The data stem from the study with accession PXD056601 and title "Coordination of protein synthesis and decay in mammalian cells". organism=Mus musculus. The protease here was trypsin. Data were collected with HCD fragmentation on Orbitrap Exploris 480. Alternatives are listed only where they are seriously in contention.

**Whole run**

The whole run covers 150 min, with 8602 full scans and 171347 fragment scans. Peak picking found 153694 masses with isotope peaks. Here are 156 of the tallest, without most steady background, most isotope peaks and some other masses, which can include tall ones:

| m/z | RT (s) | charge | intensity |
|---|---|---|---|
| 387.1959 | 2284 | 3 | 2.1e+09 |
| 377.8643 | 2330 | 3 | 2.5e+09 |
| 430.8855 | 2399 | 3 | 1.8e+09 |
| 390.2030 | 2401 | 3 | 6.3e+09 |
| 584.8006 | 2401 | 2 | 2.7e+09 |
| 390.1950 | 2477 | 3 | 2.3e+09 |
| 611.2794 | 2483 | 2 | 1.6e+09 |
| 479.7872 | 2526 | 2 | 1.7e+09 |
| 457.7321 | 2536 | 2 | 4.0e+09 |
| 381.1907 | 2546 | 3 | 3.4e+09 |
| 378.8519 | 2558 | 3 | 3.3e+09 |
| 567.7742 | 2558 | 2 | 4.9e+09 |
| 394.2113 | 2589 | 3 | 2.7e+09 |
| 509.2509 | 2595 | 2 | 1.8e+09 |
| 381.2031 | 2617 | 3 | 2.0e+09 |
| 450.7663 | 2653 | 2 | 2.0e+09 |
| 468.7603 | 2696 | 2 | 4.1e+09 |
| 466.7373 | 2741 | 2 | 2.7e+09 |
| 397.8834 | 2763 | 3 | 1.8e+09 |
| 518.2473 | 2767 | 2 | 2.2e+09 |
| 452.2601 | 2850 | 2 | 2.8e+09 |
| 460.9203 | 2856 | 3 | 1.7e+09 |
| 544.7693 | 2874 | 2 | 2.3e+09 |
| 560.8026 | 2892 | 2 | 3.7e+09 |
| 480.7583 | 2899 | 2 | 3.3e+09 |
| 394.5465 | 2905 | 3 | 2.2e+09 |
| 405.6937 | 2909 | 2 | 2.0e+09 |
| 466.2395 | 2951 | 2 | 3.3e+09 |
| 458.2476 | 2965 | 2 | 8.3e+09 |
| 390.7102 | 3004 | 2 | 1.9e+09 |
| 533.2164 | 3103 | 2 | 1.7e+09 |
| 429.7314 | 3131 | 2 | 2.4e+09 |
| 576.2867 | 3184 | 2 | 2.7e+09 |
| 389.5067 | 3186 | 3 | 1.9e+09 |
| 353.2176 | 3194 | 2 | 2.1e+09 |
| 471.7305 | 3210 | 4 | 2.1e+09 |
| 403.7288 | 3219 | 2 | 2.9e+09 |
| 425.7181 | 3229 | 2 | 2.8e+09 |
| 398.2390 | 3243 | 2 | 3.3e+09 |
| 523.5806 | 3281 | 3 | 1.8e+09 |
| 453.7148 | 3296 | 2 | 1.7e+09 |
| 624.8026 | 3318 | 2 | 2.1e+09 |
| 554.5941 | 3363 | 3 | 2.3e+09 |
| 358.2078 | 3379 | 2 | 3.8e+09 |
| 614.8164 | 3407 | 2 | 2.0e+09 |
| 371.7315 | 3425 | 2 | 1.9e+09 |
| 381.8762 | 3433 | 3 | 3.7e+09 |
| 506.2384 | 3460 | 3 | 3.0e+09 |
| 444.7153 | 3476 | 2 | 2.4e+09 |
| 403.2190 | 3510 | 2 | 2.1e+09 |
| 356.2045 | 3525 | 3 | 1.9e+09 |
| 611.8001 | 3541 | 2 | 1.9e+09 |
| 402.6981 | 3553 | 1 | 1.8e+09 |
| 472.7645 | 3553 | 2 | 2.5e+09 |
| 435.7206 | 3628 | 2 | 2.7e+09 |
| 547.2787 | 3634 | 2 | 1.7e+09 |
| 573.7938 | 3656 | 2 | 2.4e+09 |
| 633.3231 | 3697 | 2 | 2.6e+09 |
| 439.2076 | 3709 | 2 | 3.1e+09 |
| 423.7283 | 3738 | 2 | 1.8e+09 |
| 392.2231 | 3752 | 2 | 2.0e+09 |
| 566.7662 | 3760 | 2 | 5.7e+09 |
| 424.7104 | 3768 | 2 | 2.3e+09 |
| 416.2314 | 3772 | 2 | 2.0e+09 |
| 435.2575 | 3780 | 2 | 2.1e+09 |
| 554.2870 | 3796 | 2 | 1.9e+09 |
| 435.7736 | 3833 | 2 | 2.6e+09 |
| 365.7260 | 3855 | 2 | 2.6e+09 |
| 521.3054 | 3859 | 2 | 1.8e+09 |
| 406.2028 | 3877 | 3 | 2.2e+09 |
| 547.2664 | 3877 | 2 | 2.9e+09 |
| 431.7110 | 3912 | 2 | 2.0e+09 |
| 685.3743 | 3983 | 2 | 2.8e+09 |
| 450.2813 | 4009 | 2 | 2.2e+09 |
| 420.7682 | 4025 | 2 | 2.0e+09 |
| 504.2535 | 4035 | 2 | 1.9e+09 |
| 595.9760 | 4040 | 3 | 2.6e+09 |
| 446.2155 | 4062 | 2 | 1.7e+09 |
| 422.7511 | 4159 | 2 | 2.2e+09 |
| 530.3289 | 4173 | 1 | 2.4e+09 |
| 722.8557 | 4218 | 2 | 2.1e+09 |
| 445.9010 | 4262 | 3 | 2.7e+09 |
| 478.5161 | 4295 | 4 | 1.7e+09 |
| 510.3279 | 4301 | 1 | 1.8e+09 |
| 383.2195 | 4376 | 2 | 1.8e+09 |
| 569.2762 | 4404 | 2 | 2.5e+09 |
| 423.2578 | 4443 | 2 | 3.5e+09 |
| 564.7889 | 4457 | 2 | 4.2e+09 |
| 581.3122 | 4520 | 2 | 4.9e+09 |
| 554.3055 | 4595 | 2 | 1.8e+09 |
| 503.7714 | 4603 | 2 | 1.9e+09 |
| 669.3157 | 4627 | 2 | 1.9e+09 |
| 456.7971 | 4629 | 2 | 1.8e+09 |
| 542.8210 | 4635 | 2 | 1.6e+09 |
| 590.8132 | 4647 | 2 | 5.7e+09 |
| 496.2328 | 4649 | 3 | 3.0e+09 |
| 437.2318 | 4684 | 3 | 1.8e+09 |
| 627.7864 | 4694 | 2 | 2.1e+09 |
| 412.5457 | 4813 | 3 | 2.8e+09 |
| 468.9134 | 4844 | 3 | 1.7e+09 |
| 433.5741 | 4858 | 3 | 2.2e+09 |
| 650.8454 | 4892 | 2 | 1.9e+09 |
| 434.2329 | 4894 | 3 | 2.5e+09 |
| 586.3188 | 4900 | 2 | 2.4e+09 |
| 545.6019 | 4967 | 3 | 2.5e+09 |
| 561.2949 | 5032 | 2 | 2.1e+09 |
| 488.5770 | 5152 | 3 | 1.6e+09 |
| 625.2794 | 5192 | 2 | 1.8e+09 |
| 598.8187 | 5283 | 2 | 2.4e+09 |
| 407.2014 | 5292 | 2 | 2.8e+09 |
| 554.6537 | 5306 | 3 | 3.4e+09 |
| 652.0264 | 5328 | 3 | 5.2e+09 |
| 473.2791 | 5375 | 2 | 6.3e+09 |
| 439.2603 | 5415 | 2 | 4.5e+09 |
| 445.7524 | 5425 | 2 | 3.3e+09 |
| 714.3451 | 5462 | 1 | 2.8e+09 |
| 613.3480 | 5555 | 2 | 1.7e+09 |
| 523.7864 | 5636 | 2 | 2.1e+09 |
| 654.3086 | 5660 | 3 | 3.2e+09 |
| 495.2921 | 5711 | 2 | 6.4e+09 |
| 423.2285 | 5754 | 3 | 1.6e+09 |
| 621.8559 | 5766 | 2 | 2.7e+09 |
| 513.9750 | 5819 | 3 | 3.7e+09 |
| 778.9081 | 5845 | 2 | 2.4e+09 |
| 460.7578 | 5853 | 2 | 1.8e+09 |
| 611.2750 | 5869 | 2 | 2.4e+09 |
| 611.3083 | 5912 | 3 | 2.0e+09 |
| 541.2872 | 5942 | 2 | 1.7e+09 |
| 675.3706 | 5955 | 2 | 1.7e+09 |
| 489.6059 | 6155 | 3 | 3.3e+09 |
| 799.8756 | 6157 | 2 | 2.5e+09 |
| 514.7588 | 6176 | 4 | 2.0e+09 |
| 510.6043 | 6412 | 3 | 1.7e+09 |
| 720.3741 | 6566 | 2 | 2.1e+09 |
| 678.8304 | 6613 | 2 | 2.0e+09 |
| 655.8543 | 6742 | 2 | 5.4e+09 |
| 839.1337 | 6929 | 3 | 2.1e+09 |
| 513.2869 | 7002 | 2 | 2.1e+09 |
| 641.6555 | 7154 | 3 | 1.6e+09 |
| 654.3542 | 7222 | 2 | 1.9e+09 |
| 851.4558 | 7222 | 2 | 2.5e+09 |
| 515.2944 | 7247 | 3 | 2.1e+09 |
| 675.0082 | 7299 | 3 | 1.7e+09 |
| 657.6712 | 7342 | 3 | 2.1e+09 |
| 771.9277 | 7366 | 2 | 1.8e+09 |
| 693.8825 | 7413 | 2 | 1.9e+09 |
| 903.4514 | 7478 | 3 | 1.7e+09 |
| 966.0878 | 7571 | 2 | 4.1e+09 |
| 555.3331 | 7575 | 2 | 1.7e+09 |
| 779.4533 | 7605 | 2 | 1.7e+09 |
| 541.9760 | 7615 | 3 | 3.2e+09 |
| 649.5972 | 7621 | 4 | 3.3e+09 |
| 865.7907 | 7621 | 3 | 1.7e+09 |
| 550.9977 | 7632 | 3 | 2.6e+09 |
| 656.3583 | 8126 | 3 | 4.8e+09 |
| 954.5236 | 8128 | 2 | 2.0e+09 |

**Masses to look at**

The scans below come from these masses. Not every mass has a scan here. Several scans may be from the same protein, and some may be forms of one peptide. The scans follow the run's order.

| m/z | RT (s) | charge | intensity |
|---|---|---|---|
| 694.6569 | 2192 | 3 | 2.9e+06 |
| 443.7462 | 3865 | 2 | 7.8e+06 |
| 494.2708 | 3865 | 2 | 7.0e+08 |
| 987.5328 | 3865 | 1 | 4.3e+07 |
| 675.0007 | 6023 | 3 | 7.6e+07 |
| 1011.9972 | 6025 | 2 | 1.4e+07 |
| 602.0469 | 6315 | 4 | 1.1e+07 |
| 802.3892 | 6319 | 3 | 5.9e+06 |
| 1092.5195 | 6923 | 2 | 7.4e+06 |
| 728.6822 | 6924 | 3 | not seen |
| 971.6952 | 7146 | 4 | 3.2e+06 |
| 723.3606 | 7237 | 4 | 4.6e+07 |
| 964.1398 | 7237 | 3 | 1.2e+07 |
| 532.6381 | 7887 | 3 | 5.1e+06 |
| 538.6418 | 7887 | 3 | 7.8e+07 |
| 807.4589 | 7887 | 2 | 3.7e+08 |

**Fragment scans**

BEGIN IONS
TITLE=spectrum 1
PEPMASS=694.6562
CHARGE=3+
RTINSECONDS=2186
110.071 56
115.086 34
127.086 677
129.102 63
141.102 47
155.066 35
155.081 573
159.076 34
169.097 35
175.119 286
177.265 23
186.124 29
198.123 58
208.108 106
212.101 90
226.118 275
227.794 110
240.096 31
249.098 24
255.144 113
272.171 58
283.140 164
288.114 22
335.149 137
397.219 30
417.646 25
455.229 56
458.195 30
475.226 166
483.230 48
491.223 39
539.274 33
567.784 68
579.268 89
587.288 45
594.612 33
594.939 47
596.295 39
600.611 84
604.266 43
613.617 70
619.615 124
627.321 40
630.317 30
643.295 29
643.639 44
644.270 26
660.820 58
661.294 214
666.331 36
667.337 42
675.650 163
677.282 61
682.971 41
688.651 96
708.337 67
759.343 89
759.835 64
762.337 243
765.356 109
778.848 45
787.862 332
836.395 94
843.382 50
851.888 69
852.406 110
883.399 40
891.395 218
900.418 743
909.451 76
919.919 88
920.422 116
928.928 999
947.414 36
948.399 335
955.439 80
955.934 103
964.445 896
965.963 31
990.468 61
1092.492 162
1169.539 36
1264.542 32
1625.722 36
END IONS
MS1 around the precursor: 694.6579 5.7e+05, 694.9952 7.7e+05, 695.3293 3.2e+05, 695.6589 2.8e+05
Best candidate: unassigned

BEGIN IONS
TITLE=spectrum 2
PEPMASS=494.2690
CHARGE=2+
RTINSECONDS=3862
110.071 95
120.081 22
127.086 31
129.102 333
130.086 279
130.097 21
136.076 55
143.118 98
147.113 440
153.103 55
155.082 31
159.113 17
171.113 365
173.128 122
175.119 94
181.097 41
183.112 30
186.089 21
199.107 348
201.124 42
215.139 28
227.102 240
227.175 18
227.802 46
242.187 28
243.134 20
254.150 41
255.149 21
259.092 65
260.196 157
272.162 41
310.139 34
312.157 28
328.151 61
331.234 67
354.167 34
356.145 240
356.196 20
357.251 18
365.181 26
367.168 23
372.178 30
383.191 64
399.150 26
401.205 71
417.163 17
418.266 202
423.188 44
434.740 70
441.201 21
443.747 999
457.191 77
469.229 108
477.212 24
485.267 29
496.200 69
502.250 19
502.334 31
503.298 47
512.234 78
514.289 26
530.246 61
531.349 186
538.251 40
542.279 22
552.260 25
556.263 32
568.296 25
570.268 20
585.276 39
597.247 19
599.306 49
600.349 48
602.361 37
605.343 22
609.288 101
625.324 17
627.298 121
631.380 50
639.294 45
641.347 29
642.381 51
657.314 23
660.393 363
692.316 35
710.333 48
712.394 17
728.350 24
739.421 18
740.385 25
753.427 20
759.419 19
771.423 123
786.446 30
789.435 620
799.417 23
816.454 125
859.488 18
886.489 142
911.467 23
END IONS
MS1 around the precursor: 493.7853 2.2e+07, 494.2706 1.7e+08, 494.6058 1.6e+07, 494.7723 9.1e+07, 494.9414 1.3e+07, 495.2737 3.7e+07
Best candidate: TPEELSAIK
Estimated probability: 0.99
Alternative assignments: none close
Source protein: Annexin A5 (Anxa5, P48036)
Assignments: y8++ (443.747); y7 (789.435); y1 (147.113); a2 (171.113); y6 (660.393); b2 (199.107); y1-H2O (129.102); y1-NH3 (130.086); internal-PE (227.102); internal-PEE (356.145); y4 (418.266); y5 (531.349); y2 (260.196); y8 (886.489); y7-H2O (771.423); internal-PEELSA (627.298); internal-PEEL (469.229); b4 (457.191); internal-ELSA (401.205); y8-H2O++ (434.740); y3 (331.234); internal-EE (259.092); b3 (328.151); y6-H2O (642.381); b7-H2O (710.333); b6-H2O (639.294); y4-NH3++ (201.124); b2-H2O (181.097); internal-LSA (272.162); internal-LSA-H2O (254.150); b3-H2O (310.139); internal-EEL-H2O (354.167); internal-PEELS (556.263); internal-EEL (372.178); prec-H2O++ (485.267); internal-EL-CO (215.139); y2-H2O (242.187); b5-H2O (552.260); b7 (728.350); b6 (657.314); internal-EL (243.134)

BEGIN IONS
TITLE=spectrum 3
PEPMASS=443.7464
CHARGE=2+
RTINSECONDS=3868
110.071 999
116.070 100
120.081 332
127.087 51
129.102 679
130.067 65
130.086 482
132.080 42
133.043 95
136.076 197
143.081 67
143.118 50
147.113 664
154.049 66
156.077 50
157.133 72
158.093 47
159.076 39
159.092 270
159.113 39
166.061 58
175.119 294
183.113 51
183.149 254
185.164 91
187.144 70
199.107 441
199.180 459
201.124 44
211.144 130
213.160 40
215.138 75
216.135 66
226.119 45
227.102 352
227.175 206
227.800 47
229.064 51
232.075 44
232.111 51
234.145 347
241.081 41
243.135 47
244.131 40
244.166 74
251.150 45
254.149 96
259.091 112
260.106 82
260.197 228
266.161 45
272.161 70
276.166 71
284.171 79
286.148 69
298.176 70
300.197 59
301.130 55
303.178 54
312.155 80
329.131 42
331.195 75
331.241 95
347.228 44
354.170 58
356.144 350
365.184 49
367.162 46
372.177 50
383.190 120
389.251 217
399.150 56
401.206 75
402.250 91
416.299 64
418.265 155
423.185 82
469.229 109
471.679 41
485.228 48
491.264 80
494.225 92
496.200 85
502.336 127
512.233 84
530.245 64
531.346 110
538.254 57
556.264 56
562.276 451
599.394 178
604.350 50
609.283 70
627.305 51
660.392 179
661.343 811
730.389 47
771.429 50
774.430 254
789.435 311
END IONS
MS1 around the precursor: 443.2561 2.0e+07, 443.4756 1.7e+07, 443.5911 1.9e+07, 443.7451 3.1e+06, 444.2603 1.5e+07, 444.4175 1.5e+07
Compared with scan 2, the neutral mass is about 101.05 Da lighter. The peaks in common include that scan's y1, y2, y4, y5, y6 and y7. Shifted by that mass: that scan's b3 to 227.102 (b2 here), b4 to 356.144 (b3 here), b6 to 556.264 (b5 here).
Best candidate: PEELSAIK
Estimated probability: 0.99
Alternative assignments: none close
Source protein: Annexin A5 (Anxa5, P48036)
Assignments: y1-H2O (129.102); y1 (147.113); y1-NH3 (130.086); a2 (199.107); b2 (227.102); b3 (356.144); y7 (789.435); y2 (260.197); y6 (660.392); y4 (418.265); y5 (531.346); b4 (469.229); internal-LSA-H2O (254.149); internal-LSA (272.161); b6-H2O (609.283); b5-H2O (538.254); b5 (556.264); internal-EEL (372.177); y7-H2O (771.429); y4-NH3++ (201.124)

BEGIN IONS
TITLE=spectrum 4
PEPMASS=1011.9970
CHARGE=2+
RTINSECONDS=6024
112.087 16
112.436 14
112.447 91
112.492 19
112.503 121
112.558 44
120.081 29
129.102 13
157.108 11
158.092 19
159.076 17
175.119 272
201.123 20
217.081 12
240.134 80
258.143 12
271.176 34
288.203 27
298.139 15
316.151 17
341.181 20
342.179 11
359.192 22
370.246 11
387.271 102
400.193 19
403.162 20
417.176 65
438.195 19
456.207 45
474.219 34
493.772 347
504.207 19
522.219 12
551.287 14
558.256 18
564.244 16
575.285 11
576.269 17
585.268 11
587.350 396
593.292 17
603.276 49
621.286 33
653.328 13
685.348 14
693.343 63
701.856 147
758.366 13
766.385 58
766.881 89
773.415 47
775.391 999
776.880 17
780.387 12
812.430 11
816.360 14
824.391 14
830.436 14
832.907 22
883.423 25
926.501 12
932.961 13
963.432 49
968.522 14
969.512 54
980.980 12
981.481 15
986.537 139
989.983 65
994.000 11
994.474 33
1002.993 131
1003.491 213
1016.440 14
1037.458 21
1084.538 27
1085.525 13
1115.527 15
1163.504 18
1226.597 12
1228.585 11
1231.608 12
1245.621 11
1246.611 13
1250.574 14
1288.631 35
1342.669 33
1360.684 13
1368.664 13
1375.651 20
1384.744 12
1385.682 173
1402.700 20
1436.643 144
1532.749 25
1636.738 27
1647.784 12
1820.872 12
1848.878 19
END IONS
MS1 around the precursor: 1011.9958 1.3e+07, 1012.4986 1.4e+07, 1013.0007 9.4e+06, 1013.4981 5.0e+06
Best candidate: GTVTDFPGFDGRADAEVLR
Estimated probability: 0.99
Alternative assignments: none close
Source protein: Annexin A5 (Anxa5, P48036)
Assignments: y14++ (775.391); y5 (587.350); y9++ (493.772); y1 (175.119); prec-NH3++ (1003.491); y13-NH3 (1385.682); y13++ (701.856); b14 (1436.643); y9 (986.537); prec-H2O++ (1002.993); y3 (387.271); y14-NH3++ (766.881); b3-H2O (240.134); internal-DFPG (417.176); y13-NH3++ (693.343); y14-H2O++ (766.385); y9-NH3 (969.512); b6-H2O (603.276); y7 (773.415); b5-H2O (456.207); y12-NH3 (1288.631); y2-NH3 (271.176); b5 (474.219); b6 (621.286); imm F (120.081); y2 (288.203); y10-NH3 (1084.538); y16++ (883.423); y14-NH3 (1532.749); b4 (359.192); y15++ (832.907); b10 (1037.458); b4-H2O (341.181); internal-TV (201.123); y13 (1402.700); b18 (1848.878); internal-DGRA (400.193); y1-NH3 (158.092); a6 (593.292); b2 (159.076); internal-VTD (316.151); imm R-NH3 (112.087); internal-VTD-H2O (298.139); b12 (1250.574); y6-NH3 (685.348); y15-NH3++ (824.391); y10++ (551.287); y9-H2O (968.522); y17++ (932.961); y12++ (653.328); y15-NH3 (1647.784); internal-TD (217.081); b3 (258.143); y11-NH3 (1231.608); a18 (1820.872); y1-H2O (157.108); y3-NH3 (370.246)

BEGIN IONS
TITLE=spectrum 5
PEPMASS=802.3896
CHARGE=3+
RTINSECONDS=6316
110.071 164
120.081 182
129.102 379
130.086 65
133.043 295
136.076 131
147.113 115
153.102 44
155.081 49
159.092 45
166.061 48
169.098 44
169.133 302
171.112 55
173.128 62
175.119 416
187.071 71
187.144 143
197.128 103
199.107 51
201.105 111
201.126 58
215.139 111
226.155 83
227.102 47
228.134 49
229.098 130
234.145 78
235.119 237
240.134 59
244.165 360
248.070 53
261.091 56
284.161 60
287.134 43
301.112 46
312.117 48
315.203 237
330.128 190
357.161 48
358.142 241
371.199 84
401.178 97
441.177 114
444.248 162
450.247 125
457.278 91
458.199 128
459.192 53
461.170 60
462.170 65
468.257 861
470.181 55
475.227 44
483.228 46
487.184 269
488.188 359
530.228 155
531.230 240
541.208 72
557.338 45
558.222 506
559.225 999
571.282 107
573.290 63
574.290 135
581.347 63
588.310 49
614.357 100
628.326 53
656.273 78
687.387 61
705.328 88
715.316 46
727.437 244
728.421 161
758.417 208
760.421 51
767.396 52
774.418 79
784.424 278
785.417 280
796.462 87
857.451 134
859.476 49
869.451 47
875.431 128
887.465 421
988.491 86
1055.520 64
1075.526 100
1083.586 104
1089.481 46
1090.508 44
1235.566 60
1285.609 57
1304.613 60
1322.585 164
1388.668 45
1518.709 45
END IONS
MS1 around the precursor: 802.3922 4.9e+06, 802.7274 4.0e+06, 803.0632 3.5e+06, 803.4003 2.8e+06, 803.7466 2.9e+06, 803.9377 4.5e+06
Best candidate: KLDSLGLC(cam)PVSC(cam)SMEFIPHSK
Estimated probability: 0.99
Alternative assignments: none close
Source protein: Translational activator of cytochrome c oxidase 1 (Taco1, Q8K0Z7)
Assignments: y4 (468.257); b8 (887.465); y1-H2O (129.102); imm C(cam) (133.043); b7 (727.437); imm F (120.081); imm H (110.071); y11 (1322.585); b4 (444.248); y7 (857.451); y4-H2O (450.247); y1 (147.113); b10 (1083.586); b6 (614.357); y9 (1075.526); y8 (988.491); y3 (371.199); y2 (234.145); y1-NH3 (130.086); y5 (581.347); internal-PVS (284.161); y10 (1235.566); a8 (859.476); internal-C(cam)PV (357.161); b8-H2O (869.451); b5 (557.338); y13 (1518.709)

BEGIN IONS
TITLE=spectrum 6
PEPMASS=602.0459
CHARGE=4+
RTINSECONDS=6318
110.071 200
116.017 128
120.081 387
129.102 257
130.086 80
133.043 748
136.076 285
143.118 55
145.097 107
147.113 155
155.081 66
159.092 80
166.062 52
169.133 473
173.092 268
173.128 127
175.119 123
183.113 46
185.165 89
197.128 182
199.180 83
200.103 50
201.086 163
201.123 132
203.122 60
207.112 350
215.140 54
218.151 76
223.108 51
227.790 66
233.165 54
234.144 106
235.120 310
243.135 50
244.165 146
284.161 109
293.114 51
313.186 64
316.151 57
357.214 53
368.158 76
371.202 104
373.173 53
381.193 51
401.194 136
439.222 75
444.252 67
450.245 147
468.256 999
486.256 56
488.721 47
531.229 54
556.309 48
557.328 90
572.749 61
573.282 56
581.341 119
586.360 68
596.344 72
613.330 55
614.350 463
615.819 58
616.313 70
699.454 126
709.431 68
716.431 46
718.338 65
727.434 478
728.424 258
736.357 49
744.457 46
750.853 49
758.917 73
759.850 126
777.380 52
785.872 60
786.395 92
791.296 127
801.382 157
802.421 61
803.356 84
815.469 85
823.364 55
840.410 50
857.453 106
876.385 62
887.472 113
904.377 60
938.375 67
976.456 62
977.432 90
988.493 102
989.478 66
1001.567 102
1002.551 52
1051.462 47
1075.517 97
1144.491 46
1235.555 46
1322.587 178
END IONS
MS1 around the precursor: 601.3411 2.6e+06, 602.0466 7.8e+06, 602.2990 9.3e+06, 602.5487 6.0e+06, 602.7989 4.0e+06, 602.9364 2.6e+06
Same neutral mass as scan 5, at another charge and at about the same time. The peaks in common include scan 5's y3, y4, y5, y7, y8, y9, y10 and y11.
Best candidate: KLDSLGLC(cam)PVSC(cam)SMEFIPHSK
Estimated probability: 0.99
Alternative assignments: none close
Source protein: Translational activator of cytochrome c oxidase 1 (Taco1, Q8K0Z7)
Assignments: y4 (468.256); imm C(cam) (133.043); b7 (727.434); b6 (614.350); imm F (120.081); y1-H2O (129.102); imm H (110.071); y11 (1322.587); y1 (147.113); y4-H2O (450.245); y13++ (759.850); y5 (581.341); b8 (887.472); internal-PVS (284.161); y7 (857.453); y2 (234.144); y3 (371.202); y8 (988.493); y9 (1075.517); b5 (557.328); y1-NH3 (130.086); b6-H2O (596.344); b7-H2O (709.431); a6 (586.360); internal-LDS (316.151); internal-DSLG (373.173); b3 (357.214); y13-H2O++ (750.853); y10 (1235.555)

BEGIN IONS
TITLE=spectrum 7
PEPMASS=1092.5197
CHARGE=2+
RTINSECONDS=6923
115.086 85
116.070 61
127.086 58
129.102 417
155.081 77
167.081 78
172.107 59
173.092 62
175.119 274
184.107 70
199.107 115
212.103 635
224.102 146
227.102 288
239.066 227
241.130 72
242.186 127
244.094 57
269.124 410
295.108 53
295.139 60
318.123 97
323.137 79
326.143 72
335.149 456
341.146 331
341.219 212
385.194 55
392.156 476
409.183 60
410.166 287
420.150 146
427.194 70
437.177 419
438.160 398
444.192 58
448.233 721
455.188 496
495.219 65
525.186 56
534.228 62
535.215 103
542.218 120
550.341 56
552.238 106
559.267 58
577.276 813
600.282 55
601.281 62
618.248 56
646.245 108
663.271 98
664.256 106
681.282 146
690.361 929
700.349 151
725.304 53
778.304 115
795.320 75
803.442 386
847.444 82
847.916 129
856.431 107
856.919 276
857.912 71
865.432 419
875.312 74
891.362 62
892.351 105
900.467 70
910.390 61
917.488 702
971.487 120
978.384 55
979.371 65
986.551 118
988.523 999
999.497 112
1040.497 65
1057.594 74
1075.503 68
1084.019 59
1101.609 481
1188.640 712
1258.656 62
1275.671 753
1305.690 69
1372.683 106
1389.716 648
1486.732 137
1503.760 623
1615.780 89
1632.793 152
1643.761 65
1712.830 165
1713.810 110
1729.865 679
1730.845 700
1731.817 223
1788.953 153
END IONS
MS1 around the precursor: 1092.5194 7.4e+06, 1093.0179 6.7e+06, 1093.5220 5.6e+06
Best candidate: EGGPNPENNSSLANILELC(cam)R
Estimated probability: 0.99
Alternative assignments: none close
Source protein: Translational activator of cytochrome c oxidase 1 (Taco1, Q8K0Z7)
Assignments: y8 (988.523); y5 (690.361); y4 (577.276); y11 (1275.671); y3 (448.233); y10 (1188.640); y7 (917.488); y15 (1729.865); y12 (1389.716); internal-PN (212.103); y13 (1503.760); b5 (455.188); y9 (1101.609); y2 (335.149); y15++ (865.432); b5-H2O (437.177); internal-GPN (269.124); b5-NH3 (438.160); y6 (803.442); b4 (341.146); internal-PE (227.102); y15-NH3++ (856.919); y1 (175.119); internal-NIL (341.219); y15-NH3 (1712.830); y14 (1632.793); b7 (681.282); y13-NH3 (1486.732); y8-NH3 (971.487); internal-PENNS (542.218); b8-NH3 (778.304); internal-PE-CO (199.107); y18++ (999.497); y15-H2O++ (856.431); y12-NH3 (1372.683); b6 (552.238); b7-NH3 (664.256); b9-NH3 (892.351); b6-NH3 (535.215); b7-H2O (663.271); y2-NH3 (318.123); y14-NH3 (1615.780); b4-H2O (323.137); internal-GP (155.081); b8 (795.320); internal-GGPN (326.143); y7-NH3 (900.467); a5 (427.194); internal-PN-CO (184.107); b10-NH3 (979.371); y11-NH3 (1258.656); b6-H2O (534.228); b9-H2O (891.362); internal-GP-CO (127.086); y4-H2O (559.267); b3 (244.094); b10-H2O (978.384)

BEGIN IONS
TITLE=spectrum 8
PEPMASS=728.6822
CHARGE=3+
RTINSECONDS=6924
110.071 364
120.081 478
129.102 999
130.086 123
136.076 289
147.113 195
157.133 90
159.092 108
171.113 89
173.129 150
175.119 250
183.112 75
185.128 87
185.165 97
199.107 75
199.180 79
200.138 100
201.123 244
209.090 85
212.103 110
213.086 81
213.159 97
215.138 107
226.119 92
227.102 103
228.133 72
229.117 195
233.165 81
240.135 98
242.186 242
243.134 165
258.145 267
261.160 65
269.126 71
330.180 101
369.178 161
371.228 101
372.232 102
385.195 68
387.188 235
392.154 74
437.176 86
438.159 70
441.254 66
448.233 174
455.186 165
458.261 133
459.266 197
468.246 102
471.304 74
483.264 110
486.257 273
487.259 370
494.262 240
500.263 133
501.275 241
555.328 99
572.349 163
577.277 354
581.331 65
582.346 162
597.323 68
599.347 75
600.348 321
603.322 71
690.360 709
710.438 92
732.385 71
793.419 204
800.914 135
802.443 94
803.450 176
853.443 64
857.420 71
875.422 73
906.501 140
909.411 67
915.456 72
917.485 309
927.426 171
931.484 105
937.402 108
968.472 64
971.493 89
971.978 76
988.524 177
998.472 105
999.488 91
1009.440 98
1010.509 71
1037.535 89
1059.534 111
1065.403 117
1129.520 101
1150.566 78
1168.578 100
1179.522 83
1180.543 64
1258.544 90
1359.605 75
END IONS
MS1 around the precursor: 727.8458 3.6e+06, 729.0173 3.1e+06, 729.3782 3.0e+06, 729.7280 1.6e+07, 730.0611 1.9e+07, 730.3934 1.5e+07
The same neutral mass as scan 7, at another charge and at about the same time. Recurring here: that scan's y1, y3, y4, y5, y6, y7, y8 and y18++.
Best candidate: EGGPNPENNSSLANILELC(cam)R
Estimated probability: 0.90
Alternative assignments: none close
Source protein: Translational activator of cytochrome c oxidase 1 (Taco1, Q8K0Z7)
Assignments: y5 (690.360); y4 (577.277); y7 (917.485); y8-NH3++ (486.257); y1 (175.119); y8 (988.524); y6 (803.450); y3 (448.233); b5 (455.186); internal-GGP (212.103); y18++ (999.488); y8-NH3 (971.493); b5-H2O (437.176); internal-GPN (269.126); b5-NH3 (438.159)

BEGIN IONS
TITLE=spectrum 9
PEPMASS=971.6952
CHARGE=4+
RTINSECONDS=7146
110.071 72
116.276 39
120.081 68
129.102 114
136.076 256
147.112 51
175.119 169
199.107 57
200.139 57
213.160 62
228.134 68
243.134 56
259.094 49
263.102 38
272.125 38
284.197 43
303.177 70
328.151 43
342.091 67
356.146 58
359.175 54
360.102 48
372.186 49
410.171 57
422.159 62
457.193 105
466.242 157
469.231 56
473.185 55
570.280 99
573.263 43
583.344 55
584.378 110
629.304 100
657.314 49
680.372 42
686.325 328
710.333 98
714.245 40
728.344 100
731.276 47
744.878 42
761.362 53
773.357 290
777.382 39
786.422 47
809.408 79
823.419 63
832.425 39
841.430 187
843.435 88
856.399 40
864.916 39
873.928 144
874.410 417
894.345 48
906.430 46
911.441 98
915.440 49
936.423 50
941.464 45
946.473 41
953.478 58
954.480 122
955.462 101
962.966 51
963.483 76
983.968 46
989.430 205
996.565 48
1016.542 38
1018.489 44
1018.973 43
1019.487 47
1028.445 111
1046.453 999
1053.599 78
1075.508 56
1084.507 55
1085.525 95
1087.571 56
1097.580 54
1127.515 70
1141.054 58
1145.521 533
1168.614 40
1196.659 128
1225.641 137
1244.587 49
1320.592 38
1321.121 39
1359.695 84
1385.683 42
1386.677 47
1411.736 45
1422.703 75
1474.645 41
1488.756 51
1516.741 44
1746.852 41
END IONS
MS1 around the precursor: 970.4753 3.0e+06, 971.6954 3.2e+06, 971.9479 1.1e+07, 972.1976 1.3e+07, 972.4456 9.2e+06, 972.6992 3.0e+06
Relative to scan 2, this peptide measures about 2896.23 Da heavier. Recurring here: scan 2's b2, b3, b4, b6 and b7.
Best candidate: TPEELSAIKQVYEEEYGSNLEDDVVGDTSGYYQR
Estimated probability: 0.99
Alternative assignments: none close
Source protein: Annexin A5 (Anxa5, P48036)
Assignments: y9 (1046.453); y10 (1145.521); y7 (874.410); y5 (686.325); y6 (773.357); imm Y (136.076); y8 (989.430); b8 (841.430); y1 (175.119); y3 (466.242); b15++ (873.928); b11 (1196.659); y9-H2O (1028.445); b4 (457.193); b16++ (955.462); b7 (728.344); y4 (629.304); b5 (570.280); b7-H2O (710.333); b12 (1359.695); b14++ (809.408); y10-H2O (1127.515); y2 (303.177); internal-QV (228.134); internal-EDD-H2O (342.091); b8-H2O (823.419); internal-YEE (422.159); internal-PEE (356.146); b20++ (1141.054); b2 (199.107); internal-QV-CO (200.139); b19-H2O++ (1075.508); internal-EL (243.134); internal-PEEL (469.231); internal-LEDD (473.185); b19++ (1084.507); b10 (1097.580); b13 (1488.756); internal-EE (259.094); internal-GSNL (372.186); b6 (657.314); y11 (1244.587); internal-EDD (360.102); b17++ (983.968); b18-H2O++ (1018.489); y10++ (573.263); b3 (328.151); b18-NH3++ (1018.973); b13++ (744.878); b12++ (680.372); b15 (1746.852); y13 (1474.645); y7-H2O (856.399); b15-H2O++ (864.916); internal-VGD (272.125); b23++ (1320.592)

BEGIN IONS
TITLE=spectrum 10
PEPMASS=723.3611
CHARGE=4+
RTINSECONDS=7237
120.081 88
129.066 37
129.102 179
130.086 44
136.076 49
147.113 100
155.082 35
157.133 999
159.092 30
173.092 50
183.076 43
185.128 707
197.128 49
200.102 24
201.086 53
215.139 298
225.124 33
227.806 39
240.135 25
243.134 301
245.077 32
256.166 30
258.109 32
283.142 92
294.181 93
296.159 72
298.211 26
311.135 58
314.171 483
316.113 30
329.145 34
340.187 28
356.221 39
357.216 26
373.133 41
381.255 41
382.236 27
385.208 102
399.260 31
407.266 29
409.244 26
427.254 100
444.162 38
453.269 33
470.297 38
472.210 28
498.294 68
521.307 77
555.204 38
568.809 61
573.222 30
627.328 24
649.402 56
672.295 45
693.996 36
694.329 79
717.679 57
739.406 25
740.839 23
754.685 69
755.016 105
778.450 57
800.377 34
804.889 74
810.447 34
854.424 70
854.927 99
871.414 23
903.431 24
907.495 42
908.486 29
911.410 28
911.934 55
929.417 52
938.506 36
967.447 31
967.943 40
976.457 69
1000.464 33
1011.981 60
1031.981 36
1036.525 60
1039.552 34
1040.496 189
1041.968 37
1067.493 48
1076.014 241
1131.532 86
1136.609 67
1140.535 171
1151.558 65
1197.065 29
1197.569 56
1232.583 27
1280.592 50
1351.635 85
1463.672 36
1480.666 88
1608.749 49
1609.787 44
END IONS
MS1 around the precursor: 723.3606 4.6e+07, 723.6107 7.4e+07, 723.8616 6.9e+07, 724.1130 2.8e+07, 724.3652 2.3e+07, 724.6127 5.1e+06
Best candidate: ALELAIEAGAEDVKEAEDEEEKNLFK
Estimated probability: 0.99
Alternative assignments: none close
Source protein: Translational activator of cytochrome c oxidase 1 (Taco1, Q8K0Z7)
Assignments: a2 (157.133); b2 (185.128); b3 (314.171); internal-LE (243.134); internal-LE-CO (215.139); y19++ (1076.014); y18++ (1040.496); y1-H2O (129.102); y20++ (1140.535); internal-AIEA (385.208); y1 (147.113); b4 (427.254); y14++ M+1 (854.927); y2 (294.181); imm F (120.081); y12 (1480.666); y20-H2O++ (1131.532); y11 (1351.635); y18+++ M+1 (694.329); y4 (521.307); y13++ (804.889); b3-H2O (296.159); y14++ (854.424); y16++ (976.457); b5 (498.294); y9 (1151.558); y8 (1036.525); y17++ (1011.981); y19+++ (717.679); y6 (778.450); y5 (649.402); y21++ M+1 (1197.569); y15++ (911.934); internal-EA (201.086); internal-EA-CO (173.092); y10 (1280.592); y13 (1608.749); y19-NH3++ (1067.493); y1-NH3 (130.086); internal-EA-H2O (183.076); y7 (907.495); internal-GAED (373.133); y16-NH3++ (967.943); a5 (470.297); internal-AG (129.066); y18-NH3++ (1031.981); y12-NH3 (1463.672); y18+++ (693.996); internal-EAGA (329.145); internal-LE-H2O (225.124); internal-ED (245.077); internal-EAG (258.109); a4 (399.260); y16-H2O++ (967.447); internal-AED (316.113); y21++ (1197.065); y3 (407.266); y22++ (1232.583); b4-H2O (409.244); internal-LAI (298.211); y15-NH3++ (903.431); internal-AGA (200.102); y12++ (740.839)

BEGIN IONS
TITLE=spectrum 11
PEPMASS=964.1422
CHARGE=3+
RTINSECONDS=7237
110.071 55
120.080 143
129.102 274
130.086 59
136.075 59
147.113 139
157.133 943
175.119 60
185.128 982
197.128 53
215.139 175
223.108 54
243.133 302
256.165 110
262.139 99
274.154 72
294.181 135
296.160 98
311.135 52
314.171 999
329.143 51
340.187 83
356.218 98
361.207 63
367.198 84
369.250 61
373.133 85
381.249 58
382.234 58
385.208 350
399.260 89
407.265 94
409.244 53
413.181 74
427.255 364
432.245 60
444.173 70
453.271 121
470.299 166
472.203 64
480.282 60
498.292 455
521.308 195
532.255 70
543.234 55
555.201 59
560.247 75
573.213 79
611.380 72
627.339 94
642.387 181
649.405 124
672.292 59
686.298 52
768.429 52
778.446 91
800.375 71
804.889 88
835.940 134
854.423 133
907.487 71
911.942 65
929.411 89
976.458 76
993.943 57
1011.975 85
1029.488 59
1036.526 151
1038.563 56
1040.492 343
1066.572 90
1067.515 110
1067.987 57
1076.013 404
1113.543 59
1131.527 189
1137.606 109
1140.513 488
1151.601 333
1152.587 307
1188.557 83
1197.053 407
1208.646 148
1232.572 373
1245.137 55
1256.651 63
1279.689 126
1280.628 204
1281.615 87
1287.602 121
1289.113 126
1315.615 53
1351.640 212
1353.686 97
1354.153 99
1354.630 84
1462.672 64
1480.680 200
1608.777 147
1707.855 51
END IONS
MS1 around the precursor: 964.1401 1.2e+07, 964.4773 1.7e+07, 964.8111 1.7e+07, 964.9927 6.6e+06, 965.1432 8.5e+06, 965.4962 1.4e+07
Same neutral mass as scan 10, in a different charge state and at about the same time. The peaks in common include that scan's y15++, y16++, y17++, y18++, y19++, y20++, y21++ and y22++.
Best candidate: ALELAIEAGAEDVKEAEDEEEKNLFK
Estimated probability: 0.99
Alternative assignments: none close
Source protein: Translational activator of cytochrome c oxidase 1 (Taco1, Q8K0Z7)
Assignments: b3 (314.171); b2 (185.128); a2 (157.133); y20++ (1140.513); b5 (498.292); y21++ (1197.053); y19++ (1076.013); y22++ (1232.572); b4 (427.255); internal-AIEA (385.208); y18++ (1040.492); internal-LE (243.133); y1-H2O (129.102); y11 (1351.640); y23-NH3++ (1280.628); y12 (1480.680); y4 (521.308); y20-H2O++ (1131.527); internal-LE-CO (215.139); a5 (470.299); y8 (1036.526); y13 (1608.777); imm F (120.080); y1 (147.113); y2 (294.181); y14++ (854.423); y23++ (1289.113); y5 (649.405); b3-H2O (296.160); internal-LEL (356.218); y3 (407.265); y6 (778.446); a4 (399.260); y13++ (804.889); internal-GAED (373.133); y17++ (1011.975); y21-NH3++ (1188.557); y16++ (976.458); b6 (611.380); y7 (907.487); y15++ (911.942); y12-H2O (1462.672); b5-H2O (480.282); y1-NH3 (130.086); b4-H2O (409.244); y14 (1707.855); internal-EAGA (329.143)
Another precursor seems to contribute: VGLTNYAAAYC(cam)TGLLLAR (2+, m/z 964.01): y1 (175.119); y9 (1066.572); y10 (1137.606); y11 (1208.646); y12 (1279.689)

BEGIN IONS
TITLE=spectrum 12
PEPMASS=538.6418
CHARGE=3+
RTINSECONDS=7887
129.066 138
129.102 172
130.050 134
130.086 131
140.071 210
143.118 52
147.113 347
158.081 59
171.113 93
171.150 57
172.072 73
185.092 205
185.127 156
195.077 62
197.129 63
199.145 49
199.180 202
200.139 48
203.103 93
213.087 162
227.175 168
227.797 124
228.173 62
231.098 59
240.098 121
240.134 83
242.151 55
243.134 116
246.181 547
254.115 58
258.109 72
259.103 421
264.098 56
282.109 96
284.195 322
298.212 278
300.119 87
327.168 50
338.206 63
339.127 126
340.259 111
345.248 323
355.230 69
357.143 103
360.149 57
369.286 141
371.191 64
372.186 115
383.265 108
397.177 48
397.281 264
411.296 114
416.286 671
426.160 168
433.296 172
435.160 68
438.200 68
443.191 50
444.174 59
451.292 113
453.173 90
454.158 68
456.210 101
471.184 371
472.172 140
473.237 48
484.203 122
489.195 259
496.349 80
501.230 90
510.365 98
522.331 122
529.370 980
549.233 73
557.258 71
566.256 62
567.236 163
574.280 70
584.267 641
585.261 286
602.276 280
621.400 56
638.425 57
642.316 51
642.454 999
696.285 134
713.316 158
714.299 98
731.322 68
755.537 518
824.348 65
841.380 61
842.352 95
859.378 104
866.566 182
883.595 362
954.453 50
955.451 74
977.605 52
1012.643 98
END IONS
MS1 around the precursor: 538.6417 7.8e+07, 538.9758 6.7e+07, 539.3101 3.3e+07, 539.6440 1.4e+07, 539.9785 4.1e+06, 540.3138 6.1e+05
Best candidate: ETSGNLEQLLLAVVK
Estimated probability: 0.99
Alternative assignments: none close
Source protein: Annexin A5 (Anxa5, P48036)
Assignments: y6 (642.454); y5 (529.370); y4 (416.286); b6-H2O (584.267); y2 (246.181); y7 (755.537); internal-SGN (259.103); b5-H2O (471.184); y8 (883.595); y1 (147.113); y3 (345.248); internal-LAV (284.195); b6 (602.276); internal-LLA (298.212); internal-LLAV (397.281); b5 (489.195); internal-LL-CO (199.180); y8-NH3 (866.566); y1-H2O (129.102); internal-LL (227.175); b2-H2O (213.087); b7-H2O (713.316); internal-LA (185.127); y1-NH3 (130.086); internal-EQ-H2O (240.098); internal-LE (243.134); internal-SGNL (372.186); internal-LLLA (411.296); internal-LLL (340.259); internal-LAVV (383.265); b8 (859.378); b4-H2O (357.143); b7-NH3 (714.299); y9 (1012.643); b8-NH3 (842.352); internal-AV (171.113); a2 (203.103); b3-H2O (300.119); internal-GN (172.072); internal-EQ (258.109); a6 (574.280); internal-QLL (355.230); b7 (731.322); internal-LEQ (371.191); b2 (231.098); internal-VV-CO (171.150); internal-TSGN (360.149); internal-QL (242.151); internal-AV-CO (143.118); b9-H2O (954.453); internal-VV (199.145)

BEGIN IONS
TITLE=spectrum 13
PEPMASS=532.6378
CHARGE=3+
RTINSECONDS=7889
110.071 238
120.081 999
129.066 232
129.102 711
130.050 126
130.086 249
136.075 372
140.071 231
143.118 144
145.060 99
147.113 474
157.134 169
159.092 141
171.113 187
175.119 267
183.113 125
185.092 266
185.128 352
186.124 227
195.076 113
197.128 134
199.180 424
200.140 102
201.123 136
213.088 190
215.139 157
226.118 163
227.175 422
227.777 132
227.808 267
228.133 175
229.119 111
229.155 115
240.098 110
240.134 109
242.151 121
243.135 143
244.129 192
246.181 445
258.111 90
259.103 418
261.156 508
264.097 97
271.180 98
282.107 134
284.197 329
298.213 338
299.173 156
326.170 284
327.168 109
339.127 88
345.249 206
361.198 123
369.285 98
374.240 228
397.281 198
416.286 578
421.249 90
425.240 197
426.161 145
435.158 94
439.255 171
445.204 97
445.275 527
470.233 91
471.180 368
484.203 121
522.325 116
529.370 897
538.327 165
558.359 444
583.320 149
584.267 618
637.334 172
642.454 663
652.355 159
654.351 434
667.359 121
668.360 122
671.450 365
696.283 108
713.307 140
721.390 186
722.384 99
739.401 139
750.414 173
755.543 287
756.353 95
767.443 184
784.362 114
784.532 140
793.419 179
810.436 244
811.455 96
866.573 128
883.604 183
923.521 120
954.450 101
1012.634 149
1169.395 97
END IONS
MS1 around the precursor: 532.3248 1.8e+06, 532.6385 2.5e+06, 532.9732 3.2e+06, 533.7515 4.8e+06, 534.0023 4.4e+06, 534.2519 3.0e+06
Against scan 12, this peptide measures about 18.01 Da lighter. The peaks in common include that scan's y2, y3, y4, y5, y6, y7, y8 and y9. Shifted by that mass: scan 12's b2 to 213.088, b5 to 471.180, b6 to 584.267, b7 to 713.307.
Best candidate: ET(-h2o)SGNLEQLLLAVVK
Estimated probability: 0.60
Alternative assignments: E(-h2o)TSGNLEQLLLAVVK (confidence 0.25); anything else (confidence 0.15)
The site of the modification is ambiguous.
Source protein: Annexin A5 (Anxa5, P48036)
Assignments, assuming the first: y5 (529.370); y1-H2O (129.102); y6 (642.454); b6 (584.267); y4 (416.286); y1 (147.113); y2 (246.181); internal-SGN (259.103); b5 (471.180); internal-LLA (298.213); internal-LAV (284.197); y7 (755.543); a2 (185.092); y1-NH3 (130.086); y3 (345.249); internal-LLAV (397.281); b2 (213.088); y8 (883.604); y9 (1012.634); b7 (713.307); b3-H2O (282.107); y8-NH3 (866.573); y2-NH3 (229.155); b2-H2O (195.076); b7-NH3 (696.283); b9 (954.450); b4-H2O (339.127)

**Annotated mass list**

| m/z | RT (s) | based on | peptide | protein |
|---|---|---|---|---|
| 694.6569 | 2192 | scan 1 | unknown | - |
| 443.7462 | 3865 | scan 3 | PEELSAIK | Anxa5 |
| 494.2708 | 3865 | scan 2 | TPEELSAIK | Anxa5 |
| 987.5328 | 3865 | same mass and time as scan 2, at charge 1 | TPEELSAIK | Anxa5 |
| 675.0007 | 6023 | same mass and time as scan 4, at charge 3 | GTVTDFPGFDGRADAEVLR | Anxa5 |
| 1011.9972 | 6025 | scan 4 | GTVTDFPGFDGRADAEVLR | Anxa5 |
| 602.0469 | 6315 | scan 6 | KLDSLGLC(cam)PVSC(cam)SMEFIPHSK | Taco1 |
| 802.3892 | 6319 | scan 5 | KLDSLGLC(cam)PVSC(cam)SMEFIPHSK | Taco1 |
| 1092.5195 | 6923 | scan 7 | EGGPNPENNSSLANILELC(cam)R | Taco1 |
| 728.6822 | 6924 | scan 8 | EGGPNPENNSSLANILELC(cam)R | Taco1 |
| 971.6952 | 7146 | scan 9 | TPEELSAIKQVYEEEYGSNLEDDVVGDTSGYYQR | Anxa5 |
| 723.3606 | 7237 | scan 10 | ALELAIEAGAEDVKEAEDEEEKNLFK | Taco1 |
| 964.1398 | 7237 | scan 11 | ALELAIEAGAEDVKEAEDEEEKNLFK | Taco1 |
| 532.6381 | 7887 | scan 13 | ET(-h2o)SGNLEQLLLAVVK (site uncertain) | Anxa5 |
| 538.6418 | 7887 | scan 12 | ETSGNLEQLLLAVVK | Anxa5 |
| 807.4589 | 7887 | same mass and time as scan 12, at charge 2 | ETSGNLEQLLLAVVK | Anxa5 |

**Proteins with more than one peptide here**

- Scans 2, 3, 4, 9, 12 and 13: 5 peptides of Annexin A5 (Anxa5, P48036). These scans cover residues 5-23, 116-149 and 226-240 of its 319 residues.
- Scans 5, 6, 7, 8, 10 and 11: 3 peptides of Translational activator of cytochrome c oxidase 1 (Taco1, Q8K0Z7). These scans cover residues 91-110, 203-228 and 242-262 of its 294 residues.